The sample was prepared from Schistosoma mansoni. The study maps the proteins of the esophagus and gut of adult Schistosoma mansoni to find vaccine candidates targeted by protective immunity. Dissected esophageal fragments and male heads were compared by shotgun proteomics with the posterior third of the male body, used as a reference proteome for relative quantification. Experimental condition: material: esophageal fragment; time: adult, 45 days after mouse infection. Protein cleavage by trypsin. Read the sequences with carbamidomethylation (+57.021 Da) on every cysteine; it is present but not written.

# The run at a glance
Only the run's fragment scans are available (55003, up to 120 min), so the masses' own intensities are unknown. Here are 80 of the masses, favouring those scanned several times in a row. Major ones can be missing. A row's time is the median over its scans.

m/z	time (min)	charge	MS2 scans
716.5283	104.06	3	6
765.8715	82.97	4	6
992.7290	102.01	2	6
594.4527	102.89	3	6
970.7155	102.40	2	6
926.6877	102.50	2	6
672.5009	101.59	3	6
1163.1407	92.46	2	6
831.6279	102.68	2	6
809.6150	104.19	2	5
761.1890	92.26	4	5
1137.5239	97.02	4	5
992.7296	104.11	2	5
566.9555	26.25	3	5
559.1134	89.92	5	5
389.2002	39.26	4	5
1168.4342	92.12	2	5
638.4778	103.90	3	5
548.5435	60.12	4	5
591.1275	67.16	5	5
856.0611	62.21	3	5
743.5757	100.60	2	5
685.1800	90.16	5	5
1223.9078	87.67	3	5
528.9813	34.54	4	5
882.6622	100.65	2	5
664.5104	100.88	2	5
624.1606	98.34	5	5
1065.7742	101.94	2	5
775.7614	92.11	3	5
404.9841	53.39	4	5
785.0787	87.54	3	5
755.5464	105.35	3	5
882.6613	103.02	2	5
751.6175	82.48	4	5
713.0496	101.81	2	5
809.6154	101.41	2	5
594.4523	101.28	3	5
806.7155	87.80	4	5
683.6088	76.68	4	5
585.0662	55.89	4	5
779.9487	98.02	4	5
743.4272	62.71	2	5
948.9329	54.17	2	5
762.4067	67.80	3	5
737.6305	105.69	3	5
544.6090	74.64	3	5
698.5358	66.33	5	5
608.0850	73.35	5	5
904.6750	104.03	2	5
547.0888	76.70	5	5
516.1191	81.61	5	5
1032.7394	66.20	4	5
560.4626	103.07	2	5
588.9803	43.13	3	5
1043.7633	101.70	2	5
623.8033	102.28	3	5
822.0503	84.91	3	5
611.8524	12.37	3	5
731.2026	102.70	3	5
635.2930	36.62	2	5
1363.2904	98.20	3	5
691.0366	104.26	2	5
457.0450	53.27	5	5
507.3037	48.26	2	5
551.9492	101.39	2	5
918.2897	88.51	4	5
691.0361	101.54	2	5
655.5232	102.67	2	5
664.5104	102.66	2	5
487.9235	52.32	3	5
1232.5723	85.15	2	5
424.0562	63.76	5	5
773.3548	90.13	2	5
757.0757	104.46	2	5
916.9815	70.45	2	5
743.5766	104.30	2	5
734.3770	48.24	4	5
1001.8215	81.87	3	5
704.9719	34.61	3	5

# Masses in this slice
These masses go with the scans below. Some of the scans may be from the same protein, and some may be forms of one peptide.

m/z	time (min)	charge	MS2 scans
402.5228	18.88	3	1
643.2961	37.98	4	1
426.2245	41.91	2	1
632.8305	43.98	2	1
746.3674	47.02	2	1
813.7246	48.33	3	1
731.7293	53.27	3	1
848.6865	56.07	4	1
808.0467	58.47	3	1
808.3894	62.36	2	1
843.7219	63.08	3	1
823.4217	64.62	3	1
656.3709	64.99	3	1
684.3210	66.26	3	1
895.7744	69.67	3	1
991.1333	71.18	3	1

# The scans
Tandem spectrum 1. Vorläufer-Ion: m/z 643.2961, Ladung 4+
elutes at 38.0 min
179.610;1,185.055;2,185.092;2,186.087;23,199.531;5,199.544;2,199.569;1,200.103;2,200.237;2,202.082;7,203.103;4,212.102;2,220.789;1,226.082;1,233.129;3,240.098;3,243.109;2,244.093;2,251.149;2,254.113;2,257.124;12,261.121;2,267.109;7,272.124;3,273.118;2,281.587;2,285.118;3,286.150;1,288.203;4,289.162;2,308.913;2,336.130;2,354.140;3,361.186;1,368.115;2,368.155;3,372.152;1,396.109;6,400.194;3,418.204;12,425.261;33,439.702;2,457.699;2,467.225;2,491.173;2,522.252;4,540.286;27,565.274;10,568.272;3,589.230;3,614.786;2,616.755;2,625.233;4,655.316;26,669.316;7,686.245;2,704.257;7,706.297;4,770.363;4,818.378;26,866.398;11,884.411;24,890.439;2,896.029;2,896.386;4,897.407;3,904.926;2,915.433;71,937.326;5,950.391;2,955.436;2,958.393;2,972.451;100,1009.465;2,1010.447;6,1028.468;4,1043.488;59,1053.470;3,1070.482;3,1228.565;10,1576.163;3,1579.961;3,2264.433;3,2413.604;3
Peak identities:
m/z 288.203: y2
m/z 425.261: y3
m/z 655.316: y5
m/z 818.378: y6
m/z 915.433: y7
m/z 972.451: y8
m/z 1043.488: y9
m/z 522.252: y9(2+)
m/z 1228.565: y11
m/z 614.786: y11(2+)
m/z 203.103: b2
m/z 540.286: b5
m/z 669.316: b6
m/z 770.363: b7
m/z 884.411: b8
m/z 1070.482: b9
m/z 897.407: y7-H2O
m/z 955.436: y8-NH3
m/z 185.092: b2-H2O
m/z 272.124: b3-H2O
m/z 866.398: b8-H2O
m/z 1053.470: b9-NH3
m/z 186.087: internal-NA
m/z 200.103: internal-QA
m/z 202.082: internal-SN
m/z 233.129: internal-PY-CO
m/z 243.109: internal-NAG
m/z 251.149: internal-IH
m/z 257.124: internal-AGQ
m/z 261.121: internal-PY
m/z 267.109: internal-HE
m/z 273.118: internal-SNA
m/z 368.155: internal-HET
m/z 467.225: internal-SIHE
m/z 491.173: internal-PYDD
Plausible peptides:
1. TTSIHETNWSNAGQAGPYDDHLR (99%)
From: Titin (A0A5K4F423)

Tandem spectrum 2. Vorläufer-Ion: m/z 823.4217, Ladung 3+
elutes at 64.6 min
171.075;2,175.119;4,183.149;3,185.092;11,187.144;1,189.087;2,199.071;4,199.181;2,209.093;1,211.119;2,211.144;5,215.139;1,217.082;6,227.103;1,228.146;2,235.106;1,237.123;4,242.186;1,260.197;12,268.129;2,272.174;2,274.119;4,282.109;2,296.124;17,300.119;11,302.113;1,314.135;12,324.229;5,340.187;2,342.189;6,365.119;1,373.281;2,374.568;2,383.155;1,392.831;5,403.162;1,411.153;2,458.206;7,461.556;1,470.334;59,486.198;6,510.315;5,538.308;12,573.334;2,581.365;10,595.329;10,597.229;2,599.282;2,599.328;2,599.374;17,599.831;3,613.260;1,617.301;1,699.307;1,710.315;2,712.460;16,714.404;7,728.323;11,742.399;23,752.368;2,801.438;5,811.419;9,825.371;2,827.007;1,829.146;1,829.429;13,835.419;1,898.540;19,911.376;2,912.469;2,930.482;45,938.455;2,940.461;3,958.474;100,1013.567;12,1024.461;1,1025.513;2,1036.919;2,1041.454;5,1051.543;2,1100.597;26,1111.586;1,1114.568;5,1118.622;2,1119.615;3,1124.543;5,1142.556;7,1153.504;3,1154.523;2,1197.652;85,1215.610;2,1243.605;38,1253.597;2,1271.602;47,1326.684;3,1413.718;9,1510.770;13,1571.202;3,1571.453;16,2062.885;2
Peak identities:
m/z 260.197: y2
m/z 373.281: y3
m/z 187.144: y3(2+)
m/z 470.334: y4
m/z 599.374: y5
m/z 712.460: y6
m/z 898.540: y7
m/z 1013.567: y8
m/z 1100.597: y9
m/z 1197.652: y10
m/z 599.328: y10(2+)
m/z 1326.684: y11
m/z 1413.718: y12
m/z 1510.770: y13
m/z 228.146: b2
m/z 342.189: b3
m/z 538.308: b5
m/z 595.329: b6
m/z 742.399: b7
m/z 829.429: b8
m/z 958.474: b9
m/z 1142.556: b11
m/z 1271.602: b12
m/z 242.186: y2-H2O
m/z 581.365: y5-H2O
m/z 211.119: b2-NH3
m/z 811.419: b8-H2O
m/z 940.461: b9-H2O
m/z 1124.543: b11-H2O
m/z 1253.597: b12-H2O
m/z 510.315: a5
m/z 714.404: a7
m/z 801.438: a8
m/z 930.482: a9
m/z 1114.568: a11
m/z 1243.605: a12
m/z 183.149: internal-PI-CO
m/z 185.092: internal-PS
m/z 189.087: internal-SE-CO
m/z 199.071: internal-SE-H2O
m/z 209.093: internal-EP-H2O
m/z 211.144: internal-PI
m/z 217.082: internal-SE
m/z 227.103: internal-EP
m/z 235.106: internal-FS
m/z 274.119: internal-DW-CO
m/z 282.109: internal-PSD-H2O
m/z 296.124: internal-SEP-H2O
m/z 300.119: internal-PSD
m/z 302.113: internal-DW
m/z 314.135: internal-SEP
m/z 324.229: internal-PIL
m/z 340.187: internal-IEP
m/z 486.198: internal-PSDW
m/z 599.282: internal-PSDWI
m/z 728.323: internal-PSDWIE
Plausible peptides:
1. ARNPVGFSEPSEPSDWIEPILK (99%)
From: Titin (A0A5K4F423)

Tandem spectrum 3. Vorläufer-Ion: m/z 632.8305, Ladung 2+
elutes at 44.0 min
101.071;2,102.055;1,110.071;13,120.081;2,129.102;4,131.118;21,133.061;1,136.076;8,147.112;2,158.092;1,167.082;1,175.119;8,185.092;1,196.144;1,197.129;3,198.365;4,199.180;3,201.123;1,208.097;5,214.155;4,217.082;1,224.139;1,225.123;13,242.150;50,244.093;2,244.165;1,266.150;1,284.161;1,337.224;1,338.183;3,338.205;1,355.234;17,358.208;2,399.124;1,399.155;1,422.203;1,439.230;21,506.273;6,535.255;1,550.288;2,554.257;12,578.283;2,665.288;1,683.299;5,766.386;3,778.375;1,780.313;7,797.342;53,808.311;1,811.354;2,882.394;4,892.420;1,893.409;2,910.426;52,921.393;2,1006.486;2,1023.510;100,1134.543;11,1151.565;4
Peak identities:
m/z 175.119: y1
m/z 338.183: y2
m/z 439.230: y3
m/z 554.257: y4
m/z 683.299: y5
m/z 797.342: y6
m/z 910.426: y7
m/z 1023.510: y8
m/z 1151.565: y9
m/z 242.150: b2
m/z 355.234: b3
m/z 158.092: y1-NH3
m/z 422.203: y3-NH3
m/z 665.288: y5-H2O
m/z 780.313: y6-NH3
m/z 892.420: y7-H2O
m/z 1006.486: y8-NH3
m/z 1134.543: y9-NH3
m/z 224.139: b2-H2O
m/z 225.123: b2-NH3
m/z 337.224: b3-H2O
m/z 338.205: b3-NH3
m/z 214.155: a2
m/z 217.082: internal-DT
m/z 244.093: internal-NE
m/z 101.071: imm(Q)
m/z 102.055: imm(E)
m/z 136.076: imm(Y)
Plausible peptides:
1. IQLINEDTYR (99%)
From: Titin (A0A5K4F423)

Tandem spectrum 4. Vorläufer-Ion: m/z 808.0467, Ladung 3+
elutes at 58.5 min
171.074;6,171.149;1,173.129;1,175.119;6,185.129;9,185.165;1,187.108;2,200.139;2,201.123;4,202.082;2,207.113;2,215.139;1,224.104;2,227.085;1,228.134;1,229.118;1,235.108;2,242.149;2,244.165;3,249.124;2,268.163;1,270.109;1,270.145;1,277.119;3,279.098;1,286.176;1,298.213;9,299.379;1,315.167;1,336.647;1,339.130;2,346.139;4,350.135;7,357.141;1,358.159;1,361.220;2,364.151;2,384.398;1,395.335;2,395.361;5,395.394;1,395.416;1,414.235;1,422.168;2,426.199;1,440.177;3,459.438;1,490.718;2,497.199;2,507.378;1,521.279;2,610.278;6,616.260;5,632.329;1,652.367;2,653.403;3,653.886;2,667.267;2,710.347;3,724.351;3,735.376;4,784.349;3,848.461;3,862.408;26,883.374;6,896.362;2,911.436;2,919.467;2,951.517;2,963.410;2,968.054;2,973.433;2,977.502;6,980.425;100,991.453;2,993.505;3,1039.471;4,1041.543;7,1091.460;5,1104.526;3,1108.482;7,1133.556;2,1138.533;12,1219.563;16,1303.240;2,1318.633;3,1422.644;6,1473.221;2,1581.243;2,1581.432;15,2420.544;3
Peak identities:
m/z 175.119: y1
m/z 610.278: y4
m/z 883.374: y7
m/z 980.425: y8
m/z 490.718: y8(2+)
m/z 1108.482: y9
m/z 1422.644: y12
m/z 270.109: b3
m/z 357.141: b4
m/z 616.260: b7
m/z 1091.460: y9-NH3
m/z 339.130: b4-H2O
m/z 440.177: b5-H2O
m/z 497.199: b6-H2O
m/z 784.349: b9-H2O
m/z 171.074: a2
m/z 187.108: internal-SV
m/z 200.139: internal-NL-CO
m/z 202.082: internal-SN
m/z 228.134: internal-NL
m/z 242.149: internal-LQ
m/z 268.163: internal-SVV-H2O
m/z 286.176: internal-SVV
m/z 298.213: internal-VVV
m/z 315.167: internal-SNL
m/z 414.235: internal-VSNL
Plausible peptides:
1. (pyro)-QSASTGTSVVVSNLQPGSECQFR (90%)
From: Titin (A0A5K4F423)

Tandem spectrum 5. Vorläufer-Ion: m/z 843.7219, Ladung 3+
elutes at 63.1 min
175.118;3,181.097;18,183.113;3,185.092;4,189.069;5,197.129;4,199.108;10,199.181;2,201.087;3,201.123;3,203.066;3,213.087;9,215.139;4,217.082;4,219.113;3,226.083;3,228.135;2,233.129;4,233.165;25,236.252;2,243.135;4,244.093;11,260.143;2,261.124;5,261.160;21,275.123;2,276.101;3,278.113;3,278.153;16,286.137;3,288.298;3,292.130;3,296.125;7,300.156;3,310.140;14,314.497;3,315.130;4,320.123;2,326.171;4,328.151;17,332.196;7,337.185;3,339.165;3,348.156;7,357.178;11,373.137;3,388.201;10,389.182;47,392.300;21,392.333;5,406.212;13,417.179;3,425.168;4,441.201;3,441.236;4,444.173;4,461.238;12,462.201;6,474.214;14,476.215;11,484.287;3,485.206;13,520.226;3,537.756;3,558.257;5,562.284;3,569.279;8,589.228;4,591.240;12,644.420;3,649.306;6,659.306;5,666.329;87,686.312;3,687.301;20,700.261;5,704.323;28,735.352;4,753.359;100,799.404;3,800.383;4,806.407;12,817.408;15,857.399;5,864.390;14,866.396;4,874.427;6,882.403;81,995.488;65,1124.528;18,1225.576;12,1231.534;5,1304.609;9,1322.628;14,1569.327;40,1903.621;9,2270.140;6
Peak identities:
m/z 278.153: y2
m/z 406.212: y3
m/z 569.279: y4
m/z 666.329: y5
m/z 753.359: y6
m/z 882.403: y7
m/z 995.488: y8
m/z 1124.528: y9
m/z 1225.576: y10
m/z 1322.628: y11
m/z 261.160: b2
m/z 332.196: b3
m/z 461.238: b4
m/z 704.323: b6
m/z 817.408: b7
m/z 874.427: b8
m/z 260.143: y2-H2O
m/z 261.124: y2-NH3
m/z 388.201: y3-H2O
m/z 389.182: y3-NH3
m/z 649.306: y5-NH3
m/z 735.352: y6-H2O
m/z 864.390: y7-H2O
m/z 1304.609: y11-H2O
m/z 558.257: b5-NH3
m/z 686.312: b6-H2O
m/z 687.301: b6-NH3
m/z 799.404: b7-H2O
m/z 800.383: b7-NH3
m/z 857.399: b8-NH3
m/z 233.165: a2
m/z 181.097: internal-PT-H2O
m/z 185.092: internal-SP
m/z 189.069: internal-GM
m/z 199.108: internal-PT
m/z 201.087: internal-AE
m/z 203.066: internal-SD
m/z 213.087: internal-DP
m/z 215.139: internal-EI-CO
m/z 217.082: internal-ES
m/z 219.113: internal-FA
m/z 226.083: internal-EN-H2O
m/z 243.135: internal-EI
m/z 244.093: internal-EN
m/z 276.101: internal-GMS
m/z 292.130: internal-YQ
m/z 300.156: internal-EIG
m/z 310.140: internal-PTE-H2O
m/z 315.130: internal-AEN
m/z 328.151: internal-PTE
m/z 339.165: internal-NEI-H2O
m/z 348.156: internal-FAE
m/z 357.178: internal-NEI
m/z 373.137: internal-ENE
m/z 441.236: internal-PTEI
m/z 444.173: internal-AENE
m/z 462.201: internal-FAEN
m/z 476.215: internal-SPYQ
Plausible peptides:
1. IFAENEIGMSDPTEIESPYQMK (99%)
From: Titin (A0A5K4F423)

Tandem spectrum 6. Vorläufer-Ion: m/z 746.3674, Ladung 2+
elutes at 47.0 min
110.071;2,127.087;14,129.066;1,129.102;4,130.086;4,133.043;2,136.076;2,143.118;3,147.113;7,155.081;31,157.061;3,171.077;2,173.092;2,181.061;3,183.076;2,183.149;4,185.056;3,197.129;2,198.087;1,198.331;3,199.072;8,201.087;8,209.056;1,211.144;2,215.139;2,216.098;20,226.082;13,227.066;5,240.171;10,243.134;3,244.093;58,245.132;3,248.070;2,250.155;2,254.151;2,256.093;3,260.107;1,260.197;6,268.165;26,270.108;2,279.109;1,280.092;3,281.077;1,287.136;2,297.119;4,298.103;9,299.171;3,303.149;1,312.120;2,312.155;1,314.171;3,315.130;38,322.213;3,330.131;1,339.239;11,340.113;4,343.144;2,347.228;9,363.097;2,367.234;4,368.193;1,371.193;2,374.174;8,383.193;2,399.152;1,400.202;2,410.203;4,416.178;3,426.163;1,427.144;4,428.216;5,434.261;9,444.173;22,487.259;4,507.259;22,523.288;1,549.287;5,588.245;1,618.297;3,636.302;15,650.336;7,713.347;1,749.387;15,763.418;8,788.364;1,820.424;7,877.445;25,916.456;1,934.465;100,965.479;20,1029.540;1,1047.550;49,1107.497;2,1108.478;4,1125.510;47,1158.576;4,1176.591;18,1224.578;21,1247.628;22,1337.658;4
Peak identities:
m/z 147.113: y1
m/z 260.197: y2
m/z 347.228: y3
m/z 434.261: y4
m/z 549.287: y5
m/z 650.336: y6
m/z 763.418: y7
m/z 965.479: y9
m/z 1125.510: y10
m/z 1224.578: y11
m/z 1337.658: y12
m/z 155.081: b2
m/z 268.165: b3
m/z 367.234: b4
m/z 129.102: y1-H2O
m/z 130.086: y1-NH3
m/z 1107.497: y10-H2O
m/z 1108.478: y10-NH3
m/z 250.155: b3-H2O
m/z 127.087: a2
m/z 240.171: a3
m/z 339.239: a4
m/z 363.097: internal-CSD
m/z 133.043: imm(C(cam))
Plausible peptides:
1. GPLVCSDLTDSSLK (90%)
From: Titin (A0A5K4F423)
Probably mixed in: NEAEIGGALECSLK/2 at m/z 745.86, with b2 244.093, b3 315.130, b4 444.173, y4 507.259, y5 636.302, y6 749.387, y7 820.424, y8 877.445, y9 934.465, y10 1047.550, y11 1176.591, y12 1247.628

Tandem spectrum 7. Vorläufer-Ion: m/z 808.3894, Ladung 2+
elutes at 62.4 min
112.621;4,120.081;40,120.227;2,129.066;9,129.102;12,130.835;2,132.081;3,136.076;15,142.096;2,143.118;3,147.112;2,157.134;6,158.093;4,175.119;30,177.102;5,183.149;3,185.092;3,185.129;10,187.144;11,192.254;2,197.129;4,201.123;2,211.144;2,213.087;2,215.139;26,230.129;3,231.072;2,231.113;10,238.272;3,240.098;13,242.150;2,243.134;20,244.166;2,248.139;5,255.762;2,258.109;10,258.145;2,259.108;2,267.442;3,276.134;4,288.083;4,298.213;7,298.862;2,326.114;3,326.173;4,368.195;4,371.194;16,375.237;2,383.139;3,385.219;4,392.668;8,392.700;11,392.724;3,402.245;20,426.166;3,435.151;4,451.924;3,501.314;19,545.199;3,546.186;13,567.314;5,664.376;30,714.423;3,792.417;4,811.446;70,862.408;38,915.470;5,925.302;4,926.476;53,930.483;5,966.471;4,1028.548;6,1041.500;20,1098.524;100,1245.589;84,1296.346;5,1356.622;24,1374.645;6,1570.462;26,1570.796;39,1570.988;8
Peak identities:
m/z 175.119: y1
m/z 402.245: y3
m/z 501.314: y4
m/z 664.376: y5
m/z 811.446: y6
m/z 926.476: y7
m/z 1041.500: y8
m/z 1098.524: y9
m/z 1245.589: y10
m/z 243.134: b2
m/z 371.194: b3
m/z 158.093: y1-NH3
m/z 385.219: y3-NH3
m/z 1356.622: y11-NH3
m/z 215.139: a2
m/z 240.098: internal-EQ-H2O
m/z 248.139: internal-QF-CO
m/z 258.109: internal-EQ
m/z 276.134: internal-QF
m/z 288.083: internal-GDD
m/z 426.166: internal-DFY
m/z 435.151: internal-FGDD
m/z 120.081: imm(F)
m/z 136.076: imm(Y)
Plausible peptides:
1. IEQFGDDFYVNLR (99%)
From: Titin (A0A5K4F423)

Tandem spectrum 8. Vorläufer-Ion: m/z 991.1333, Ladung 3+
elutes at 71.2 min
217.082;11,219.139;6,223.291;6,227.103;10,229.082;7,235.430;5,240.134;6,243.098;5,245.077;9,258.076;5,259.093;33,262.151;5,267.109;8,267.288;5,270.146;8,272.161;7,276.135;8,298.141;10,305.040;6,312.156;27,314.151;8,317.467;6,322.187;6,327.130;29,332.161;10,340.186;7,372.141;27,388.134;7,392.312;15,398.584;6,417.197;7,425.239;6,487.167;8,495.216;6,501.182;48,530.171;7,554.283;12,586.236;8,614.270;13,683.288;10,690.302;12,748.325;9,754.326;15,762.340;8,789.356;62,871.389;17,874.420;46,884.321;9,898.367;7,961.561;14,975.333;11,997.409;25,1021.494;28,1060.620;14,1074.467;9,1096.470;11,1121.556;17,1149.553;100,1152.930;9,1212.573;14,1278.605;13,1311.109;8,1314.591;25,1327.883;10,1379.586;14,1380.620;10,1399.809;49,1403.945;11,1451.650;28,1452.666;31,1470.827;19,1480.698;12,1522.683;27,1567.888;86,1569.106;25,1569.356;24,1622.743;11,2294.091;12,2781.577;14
Peak identities:
m/z 322.187: y2
m/z 871.389: y6
m/z 1314.591: y10
m/z 1451.650: y11
m/z 1522.683: y12
m/z 417.197: b4
m/z 270.146: b3-H2O
Plausible peptides:
1. TVSEMPVDLEFTVAHLQSDEQYEFR selected as M+1 (90%)
From: Titin (A0A5K4F423)

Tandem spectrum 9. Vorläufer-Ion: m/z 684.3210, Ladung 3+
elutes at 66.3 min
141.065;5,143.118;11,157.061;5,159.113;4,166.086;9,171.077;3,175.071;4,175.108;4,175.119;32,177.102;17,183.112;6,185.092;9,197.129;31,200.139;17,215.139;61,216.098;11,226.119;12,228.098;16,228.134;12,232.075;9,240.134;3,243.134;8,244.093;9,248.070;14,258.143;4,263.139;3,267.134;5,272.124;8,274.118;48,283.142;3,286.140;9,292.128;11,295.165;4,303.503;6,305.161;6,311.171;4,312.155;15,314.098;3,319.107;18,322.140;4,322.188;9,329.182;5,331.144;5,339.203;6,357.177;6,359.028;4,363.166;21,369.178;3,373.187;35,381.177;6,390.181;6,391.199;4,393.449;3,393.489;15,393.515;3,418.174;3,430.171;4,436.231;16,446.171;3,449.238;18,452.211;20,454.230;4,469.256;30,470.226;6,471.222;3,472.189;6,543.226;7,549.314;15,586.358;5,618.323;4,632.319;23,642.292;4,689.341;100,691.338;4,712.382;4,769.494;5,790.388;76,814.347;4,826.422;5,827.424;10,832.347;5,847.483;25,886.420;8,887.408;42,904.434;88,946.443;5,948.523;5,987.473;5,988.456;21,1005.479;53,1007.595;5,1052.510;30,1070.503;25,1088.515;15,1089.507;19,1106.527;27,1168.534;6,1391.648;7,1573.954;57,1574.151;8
Peak identities:
m/z 175.119: y1
m/z 322.188: y2
m/z 469.256: y3
m/z 632.319: y4
m/z 689.341: y5
m/z 790.388: y6
m/z 904.434: y7
m/z 1005.479: y8
m/z 1106.527: y9
m/z 1391.648: y12
m/z 243.134: b2
m/z 832.347: b8
m/z 305.161: y2-NH3
m/z 886.420: y7-H2O
m/z 887.408: y7-NH3
m/z 987.473: y8-H2O
m/z 988.456: y8-NH3
m/z 1088.515: y9-H2O
m/z 1089.507: y9-NH3
m/z 312.155: b3-H2O
m/z 472.189: b4-H2O
m/z 543.226: b5-H2O
m/z 642.292: b6-H2O
m/z 814.347: b8-H2O
m/z 215.139: a2
m/z 216.098: internal-TN
m/z 232.075: internal-CA
m/z 248.070: internal-SC
m/z 272.124: internal-VDG
m/z 286.140: internal-AVD
m/z 319.107: internal-SCA
m/z 322.140: internal-TGY
m/z 331.144: internal-CAV
m/z 418.174: internal-SCAV
m/z 446.171: internal-CAVD
Plausible peptides:
1. ELSCAVDGLTTNTGYFFR (99%)
From: Titin (A0A5K4F423)

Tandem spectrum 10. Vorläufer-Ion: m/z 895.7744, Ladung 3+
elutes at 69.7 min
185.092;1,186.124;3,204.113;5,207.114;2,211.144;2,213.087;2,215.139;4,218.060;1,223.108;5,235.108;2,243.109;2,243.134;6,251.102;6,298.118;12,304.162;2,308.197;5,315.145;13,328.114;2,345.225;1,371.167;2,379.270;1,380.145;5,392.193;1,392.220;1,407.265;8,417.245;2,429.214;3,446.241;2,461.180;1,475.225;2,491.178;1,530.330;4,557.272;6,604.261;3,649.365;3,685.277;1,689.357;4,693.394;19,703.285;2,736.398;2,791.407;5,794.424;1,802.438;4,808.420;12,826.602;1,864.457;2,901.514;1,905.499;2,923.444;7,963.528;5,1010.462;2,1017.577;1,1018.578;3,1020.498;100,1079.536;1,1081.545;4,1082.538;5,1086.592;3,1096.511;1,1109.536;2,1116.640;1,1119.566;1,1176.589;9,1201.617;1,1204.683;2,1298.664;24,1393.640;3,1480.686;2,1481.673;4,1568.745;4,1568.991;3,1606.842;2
Peak identities:
m/z 304.162: y2
m/z 417.245: y3
m/z 530.330: y4
m/z 693.394: y5
m/z 808.420: y6
m/z 923.444: y7
m/z 1020.498: y8
m/z 1119.566: y9
m/z 1176.589: y10
m/z 1393.640: y12
m/z 1480.686: y13
m/z 243.134: b2
m/z 429.214: b3
m/z 557.272: b4
m/z 864.457: b7
m/z 963.528: b8
m/z 215.139: a2
m/z 185.092: internal-PD-CO
m/z 211.144: internal-PI
m/z 213.087: internal-PD
m/z 218.060: internal-GC
m/z 243.109: internal-GGQ
m/z 308.197: internal-PPI
m/z 315.145: internal-WQ
m/z 328.114: internal-PDD
m/z 407.265: internal-PPIV
m/z 491.178: internal-PDDY
m/z 604.261: internal-PDDYL
Plausible peptides:
1. LEWQPPIVGGQSGCGVPDDYLIER (99%)
From: Titin (A0A5K4F423)

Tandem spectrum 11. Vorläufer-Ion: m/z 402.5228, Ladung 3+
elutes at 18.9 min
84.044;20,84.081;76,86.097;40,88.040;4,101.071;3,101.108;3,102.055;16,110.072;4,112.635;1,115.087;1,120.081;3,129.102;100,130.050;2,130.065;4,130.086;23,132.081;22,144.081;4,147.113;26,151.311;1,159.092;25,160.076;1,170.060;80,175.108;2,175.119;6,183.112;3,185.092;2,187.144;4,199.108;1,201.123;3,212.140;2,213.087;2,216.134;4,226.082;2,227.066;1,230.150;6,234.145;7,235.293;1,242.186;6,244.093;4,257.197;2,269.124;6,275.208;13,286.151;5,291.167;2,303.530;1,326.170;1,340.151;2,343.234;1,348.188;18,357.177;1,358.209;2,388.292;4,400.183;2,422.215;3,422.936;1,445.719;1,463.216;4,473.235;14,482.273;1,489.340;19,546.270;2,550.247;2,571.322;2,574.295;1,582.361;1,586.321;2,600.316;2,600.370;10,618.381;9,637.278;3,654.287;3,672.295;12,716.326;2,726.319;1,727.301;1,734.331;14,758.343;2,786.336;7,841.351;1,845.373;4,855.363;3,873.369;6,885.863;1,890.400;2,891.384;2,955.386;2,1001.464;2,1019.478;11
Peak identities:
m/z 147.113: y1
m/z 234.145: y2
m/z 291.167: y3
m/z 348.188: y4
m/z 463.216: y5
m/z 550.247: y6
m/z 637.278: y7
m/z 734.331: y8
m/z 445.719: y9(2+)
m/z 1019.478: y10
m/z 129.102: y1-H2O
m/z 130.086: y1-NH3
m/z 216.134: y2-H2O
m/z 716.326: y8-H2O
m/z 1001.464: y10-H2O
m/z 726.319: b6-NH3
m/z 841.351: b7-NH3
m/z 955.386: b9-NH3
m/z 84.044: imm(E-H2O)
m/z 84.081: imm(K-NH3)
m/z 88.040: imm(D)
m/z 101.108: imm(K)
m/z 102.055: imm(E)
m/z 159.092: imm(W)
Plausible peptides:
1. WERPSSDGGSK (99%)
From: Titin (A0A5K4F423)
Probably mixed in: TKQDLETLKK/3 at m/z 401.90, with b2 230.150, y2 275.208, b3 358.209, y3 388.292, b4 473.235, y4 489.340, b5 586.321, y5 618.381

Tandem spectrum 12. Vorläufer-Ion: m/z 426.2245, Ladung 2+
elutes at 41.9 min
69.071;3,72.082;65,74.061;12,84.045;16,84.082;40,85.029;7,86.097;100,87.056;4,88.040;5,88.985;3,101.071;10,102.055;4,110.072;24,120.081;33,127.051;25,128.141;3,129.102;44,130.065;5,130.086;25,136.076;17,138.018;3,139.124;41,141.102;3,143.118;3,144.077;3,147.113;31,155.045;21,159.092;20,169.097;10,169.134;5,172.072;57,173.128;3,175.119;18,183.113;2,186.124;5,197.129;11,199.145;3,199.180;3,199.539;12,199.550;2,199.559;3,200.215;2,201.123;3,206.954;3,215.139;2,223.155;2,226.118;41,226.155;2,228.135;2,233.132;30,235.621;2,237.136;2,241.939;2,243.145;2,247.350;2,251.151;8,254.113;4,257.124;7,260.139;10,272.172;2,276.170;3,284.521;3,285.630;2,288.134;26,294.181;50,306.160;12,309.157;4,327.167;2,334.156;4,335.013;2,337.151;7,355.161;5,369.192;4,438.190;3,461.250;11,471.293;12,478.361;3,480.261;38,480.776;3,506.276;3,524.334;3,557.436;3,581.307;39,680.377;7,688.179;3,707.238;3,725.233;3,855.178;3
Peak identities:
m/z 147.113: y1
m/z 294.181: y2
m/z 480.261: y3
m/z 581.307: y4
m/z 680.377: y5
m/z 172.072: b2
m/z 129.102: y1-H2O
m/z 130.086: y1-NH3
m/z 276.170: y2-H2O
m/z 155.045: b2-NH3
m/z 254.113: b3-NH3
m/z 355.161: b4-NH3
m/z 144.077: a2
m/z 243.145: a3
m/z 72.082: imm(V)
m/z 74.061: imm(T)
m/z 84.082: imm(K-NH3)
m/z 87.056: imm(N)
m/z 120.081: imm(F)
m/z 159.092: imm(W)
Plausible peptides:
1. GNVTWFK (99%)
From: Titin (A0A5K4F423)

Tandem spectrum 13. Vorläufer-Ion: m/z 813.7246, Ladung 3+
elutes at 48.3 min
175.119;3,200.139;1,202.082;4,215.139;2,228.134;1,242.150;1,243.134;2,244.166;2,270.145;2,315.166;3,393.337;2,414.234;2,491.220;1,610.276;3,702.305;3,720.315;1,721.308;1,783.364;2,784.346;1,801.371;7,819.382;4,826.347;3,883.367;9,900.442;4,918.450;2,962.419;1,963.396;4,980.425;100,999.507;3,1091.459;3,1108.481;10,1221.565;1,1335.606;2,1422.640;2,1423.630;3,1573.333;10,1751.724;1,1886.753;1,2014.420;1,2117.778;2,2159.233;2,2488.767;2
Against scan 4, the neutral mass is about 17.03 Da heavier. Shared peaks include scan 4's y1, y4, y7, y8, y9 and y12.
Peak identities:
m/z 175.119: y1
m/z 610.276: y4
m/z 826.347: y6
m/z 883.367: y7
m/z 980.425: y8
m/z 1108.481: y9
m/z 1221.565: y10
m/z 1335.606: y11
m/z 1422.640: y12
m/z 720.315: b8
m/z 819.382: b9
m/z 918.450: b10
m/z 721.308: y5-H2O
m/z 962.419: y8-H2O
m/z 963.396: y8-NH3
m/z 1091.459: y9-NH3
m/z 702.305: b8-H2O
m/z 801.371: b9-H2O
m/z 900.442: b10-H2O
m/z 999.507: b11-H2O
m/z 200.139: internal-NL-CO
m/z 202.082: internal-SN
m/z 228.134: internal-NL
m/z 242.150: internal-LQ
m/z 315.166: internal-SNL
m/z 414.234: internal-VSNL
Plausible peptides:
1. QSASTGTSVVVSNLQPGSECQFR (99%)
From: Titin (A0A5K4F423)

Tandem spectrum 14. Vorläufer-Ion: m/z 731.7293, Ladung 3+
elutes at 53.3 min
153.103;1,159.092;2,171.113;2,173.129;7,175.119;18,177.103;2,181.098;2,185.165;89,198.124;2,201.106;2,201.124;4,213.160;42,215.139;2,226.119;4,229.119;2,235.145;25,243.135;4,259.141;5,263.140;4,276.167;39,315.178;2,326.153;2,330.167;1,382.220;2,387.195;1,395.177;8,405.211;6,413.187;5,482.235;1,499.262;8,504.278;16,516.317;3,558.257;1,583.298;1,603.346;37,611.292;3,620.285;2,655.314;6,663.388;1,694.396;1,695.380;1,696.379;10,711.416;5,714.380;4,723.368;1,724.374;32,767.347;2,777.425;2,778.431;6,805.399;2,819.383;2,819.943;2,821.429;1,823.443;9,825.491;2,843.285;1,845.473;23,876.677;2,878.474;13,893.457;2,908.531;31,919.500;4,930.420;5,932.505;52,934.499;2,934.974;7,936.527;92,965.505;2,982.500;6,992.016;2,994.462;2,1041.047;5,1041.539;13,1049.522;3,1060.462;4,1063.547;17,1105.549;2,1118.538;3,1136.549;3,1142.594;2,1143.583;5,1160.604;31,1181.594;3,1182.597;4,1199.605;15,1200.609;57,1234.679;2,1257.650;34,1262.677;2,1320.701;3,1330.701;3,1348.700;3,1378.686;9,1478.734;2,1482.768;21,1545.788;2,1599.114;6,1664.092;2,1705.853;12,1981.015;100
Peak identities:
m/z 175.119: y1
m/z 276.167: y2
m/z 405.211: y3
m/z 504.278: y4
m/z 603.346: y5
m/z 845.473: y7
m/z 932.505: y8
m/z 1063.547: y9
m/z 1160.604: y10
m/z 1257.650: y11
m/z 1482.768: y13
m/z 819.943: y14(2+)
m/z 1981.015: y17
m/z 213.160: b2
m/z 711.416: b6
m/z 936.527: b8
m/z 1348.700: b12
m/z 259.141: y2-NH3
m/z 387.195: y3-H2O
m/z 714.380: y6-H2O
m/z 1142.594: y10-H2O
m/z 982.500: y17-NH3(2+)
m/z 919.500: b8-NH3
m/z 1330.701: b12-H2O
m/z 185.165: a2
m/z 908.531: a8
m/z 1320.701: a12
m/z 173.129: internal-SI-CO
m/z 198.124: internal-PQ-CO
m/z 201.124: internal-SI
m/z 215.139: internal-IE-CO
m/z 226.119: internal-PQ
m/z 229.119: internal-EV
m/z 243.135: internal-IE
m/z 326.153: internal-PPM
m/z 330.167: internal-SIE
m/z 382.220: internal-RPQ
m/z 413.187: internal-PPMS
m/z 499.262: internal-LNDR
m/z 558.257: internal-PMSIE
m/z 655.314: internal-PPMSIE
Plausible peptides:
1. LVLNDRPQPPMSIEVVETR (99%)
From: Titin (A0A5K4F423)
Probably mixed in: YVGTYTNFEIVR/2 at m/z 731.37, with b2 263.140, y4 516.317, y6 777.425, y7 878.474, y8 1041.539, y10 1199.605

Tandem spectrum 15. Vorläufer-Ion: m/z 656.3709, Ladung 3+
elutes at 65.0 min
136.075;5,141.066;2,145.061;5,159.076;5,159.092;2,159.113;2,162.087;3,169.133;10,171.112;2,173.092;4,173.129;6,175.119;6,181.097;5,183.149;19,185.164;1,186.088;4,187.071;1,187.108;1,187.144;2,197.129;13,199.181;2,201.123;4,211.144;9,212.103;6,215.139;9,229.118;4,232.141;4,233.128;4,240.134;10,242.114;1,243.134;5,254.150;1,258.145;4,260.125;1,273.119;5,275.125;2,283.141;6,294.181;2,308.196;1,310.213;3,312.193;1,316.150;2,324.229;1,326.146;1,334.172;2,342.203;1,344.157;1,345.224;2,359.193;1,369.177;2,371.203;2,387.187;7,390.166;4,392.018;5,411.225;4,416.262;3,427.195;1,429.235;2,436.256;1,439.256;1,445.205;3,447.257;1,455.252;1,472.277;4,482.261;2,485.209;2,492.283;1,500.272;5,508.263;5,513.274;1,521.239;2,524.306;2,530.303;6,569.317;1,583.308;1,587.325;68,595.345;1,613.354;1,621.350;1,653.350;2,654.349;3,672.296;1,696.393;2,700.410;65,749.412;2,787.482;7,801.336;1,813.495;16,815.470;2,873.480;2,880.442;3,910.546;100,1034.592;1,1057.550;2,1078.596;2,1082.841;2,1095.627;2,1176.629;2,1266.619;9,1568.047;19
Peak identities:
m/z 175.119: y1
m/z 232.141: y2
m/z 345.224: y3
m/z 416.262: y4
m/z 530.303: y5
m/z 587.325: y6
m/z 700.410: y7
m/z 813.495: y8
m/z 910.546: y9
m/z 1095.627: y11
m/z 159.076: b2
m/z 258.145: b3
m/z 387.187: b4
m/z 500.272: b5
m/z 613.354: b6
m/z 1057.550: b11
m/z 513.274: y5-NH3
m/z 1078.596: y11-NH3
m/z 141.066: b2-H2O
m/z 240.134: b3-H2O
m/z 369.177: b4-H2O
m/z 482.261: b5-H2O
m/z 595.345: b6-H2O
m/z 696.393: b7-H2O
m/z 359.193: a4
m/z 472.277: a5
m/z 145.061: internal-SG
m/z 159.113: internal-SV-CO
m/z 171.112: internal-LG
m/z 173.092: internal-TA
m/z 183.149: internal-PL-CO
m/z 186.088: internal-GQ
m/z 187.108: internal-SV
m/z 187.144: internal-LT-CO
m/z 197.129: internal-LT-H2O
m/z 201.123: internal-VE-CO
m/z 211.144: internal-PL
m/z 215.139: internal-LT
m/z 229.118: internal-VE
m/z 242.114: internal-TAS-H2O
m/z 243.134: internal-EL
m/z 260.125: internal-TAS
m/z 273.119: internal-SGQ
m/z 283.141: internal-GQP
m/z 316.150: internal-SVE
m/z 324.229: internal-PLL
m/z 342.203: internal-VEL
m/z 344.157: internal-ASGQ
m/z 429.235: internal-SVEL
Plausible peptides:
1. ASVELLTASGQPLLGNALGR (99%)
From: Titin (A0A5K4F423)

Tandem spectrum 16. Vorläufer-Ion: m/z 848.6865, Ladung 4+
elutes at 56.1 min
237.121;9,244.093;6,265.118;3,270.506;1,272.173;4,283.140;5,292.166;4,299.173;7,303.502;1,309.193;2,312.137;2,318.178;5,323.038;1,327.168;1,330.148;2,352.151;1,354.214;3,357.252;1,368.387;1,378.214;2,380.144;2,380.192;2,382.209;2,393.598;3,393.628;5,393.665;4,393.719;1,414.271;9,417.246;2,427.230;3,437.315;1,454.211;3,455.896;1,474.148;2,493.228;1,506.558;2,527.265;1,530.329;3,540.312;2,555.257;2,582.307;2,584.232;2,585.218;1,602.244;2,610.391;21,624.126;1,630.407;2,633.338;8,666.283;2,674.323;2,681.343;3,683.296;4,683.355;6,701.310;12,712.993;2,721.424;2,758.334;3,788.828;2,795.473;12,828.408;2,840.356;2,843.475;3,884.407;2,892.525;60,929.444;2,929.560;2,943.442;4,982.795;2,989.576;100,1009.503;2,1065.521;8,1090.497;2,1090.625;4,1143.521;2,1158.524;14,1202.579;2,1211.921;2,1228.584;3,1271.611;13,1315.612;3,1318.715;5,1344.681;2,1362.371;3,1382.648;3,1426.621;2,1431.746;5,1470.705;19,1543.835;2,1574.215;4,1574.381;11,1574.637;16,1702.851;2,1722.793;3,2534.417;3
Peak identities:
m/z 357.252: y3
m/z 414.271: y4
m/z 610.391: y6
m/z 795.473: y8
m/z 892.525: y9
m/z 989.576: y10
m/z 1090.625: y11
m/z 1318.715: y13
m/z 1543.835: y16
m/z 244.093: b2
m/z 474.148: b4
m/z 602.244: b5
m/z 701.310: b6
m/z 758.334: b7
m/z 1065.521: b10
m/z 1228.584: b11
m/z 1315.612: b12
m/z 721.424: y7-NH3
m/z 584.232: b5-H2O
m/z 585.218: b5-NH3
m/z 683.296: b6-H2O
m/z 283.140: internal-PGQ
m/z 292.166: internal-YK
m/z 312.137: internal-PMT-H2O
m/z 330.148: internal-PMT
m/z 354.214: internal-KPGA
m/z 380.144: internal-YSE
m/z 380.192: internal-PPGQ
m/z 382.209: internal-GQPV
m/z 454.211: internal-PGAPM
m/z 493.228: internal-LYSE
m/z 555.257: internal-PGAPMT
Plausible peptides:
1. NEDDKVGPPLYSEIYKPGAPMTPPGQPVGPIK (99%)
From: Titin (A0A5K4F423)

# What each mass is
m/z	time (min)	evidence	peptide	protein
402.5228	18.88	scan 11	WERPSSDGGSK	Titin (A0A5K4F423)
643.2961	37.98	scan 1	TTSIHETNWSNAGQAGPYDDHLR	Titin (A0A5K4F423)
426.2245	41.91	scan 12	GNVTWFK	Titin (A0A5K4F423)
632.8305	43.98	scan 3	IQLINEDTYR	Titin (A0A5K4F423)
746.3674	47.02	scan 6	GPLVCSDLTDSSLK	Titin (A0A5K4F423)
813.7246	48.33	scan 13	QSASTGTSVVVSNLQPGSECQFR	Titin (A0A5K4F423)
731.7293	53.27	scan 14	LVLNDRPQPPMSIEVVETR	Titin (A0A5K4F423)
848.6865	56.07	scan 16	NEDDKVGPPLYSEIYKPGAPMTPPGQPVGPIK	Titin (A0A5K4F423)
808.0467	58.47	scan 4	(pyro)-QSASTGTSVVVSNLQPGSECQFR	Titin (A0A5K4F423)
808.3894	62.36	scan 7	IEQFGDDFYVNLR	Titin (A0A5K4F423)
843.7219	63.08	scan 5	IFAENEIGMSDPTEIESPYQMK	Titin (A0A5K4F423)
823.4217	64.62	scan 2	ARNPVGFSEPSEPSDWIEPILK	Titin (A0A5K4F423)
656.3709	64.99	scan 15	ASVELLTASGQPLLGNALGR	Titin (A0A5K4F423)
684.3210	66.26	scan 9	ELSCAVDGLTTNTGYFFR	Titin (A0A5K4F423)
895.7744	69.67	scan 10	LEWQPPIVGGQSGCGVPDDYLIER	Titin (A0A5K4F423)
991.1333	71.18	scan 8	TVSEMPVDLEFTVAHLQSDEQYEFR selected as M+1	Titin (A0A5K4F423)

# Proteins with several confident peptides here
- Scans 1, 2, 3, 4, 5, 6, 7, 8, 9, 10, 11, 12, 13, 14, 15 and 16: 15 peptides of Titin (A0A5K4F423). These scans cover residues 2821-2838, 3024-3048, 3108-3114, 3292-3310, 3319-3329, 3349-3371, 3385-3406, 3495-3516, 3569-3578, 3597-3616, 3619-3631, 3785-3798, 3961-3992, 4003-4026 and 4040-4062 of its 8564 residues.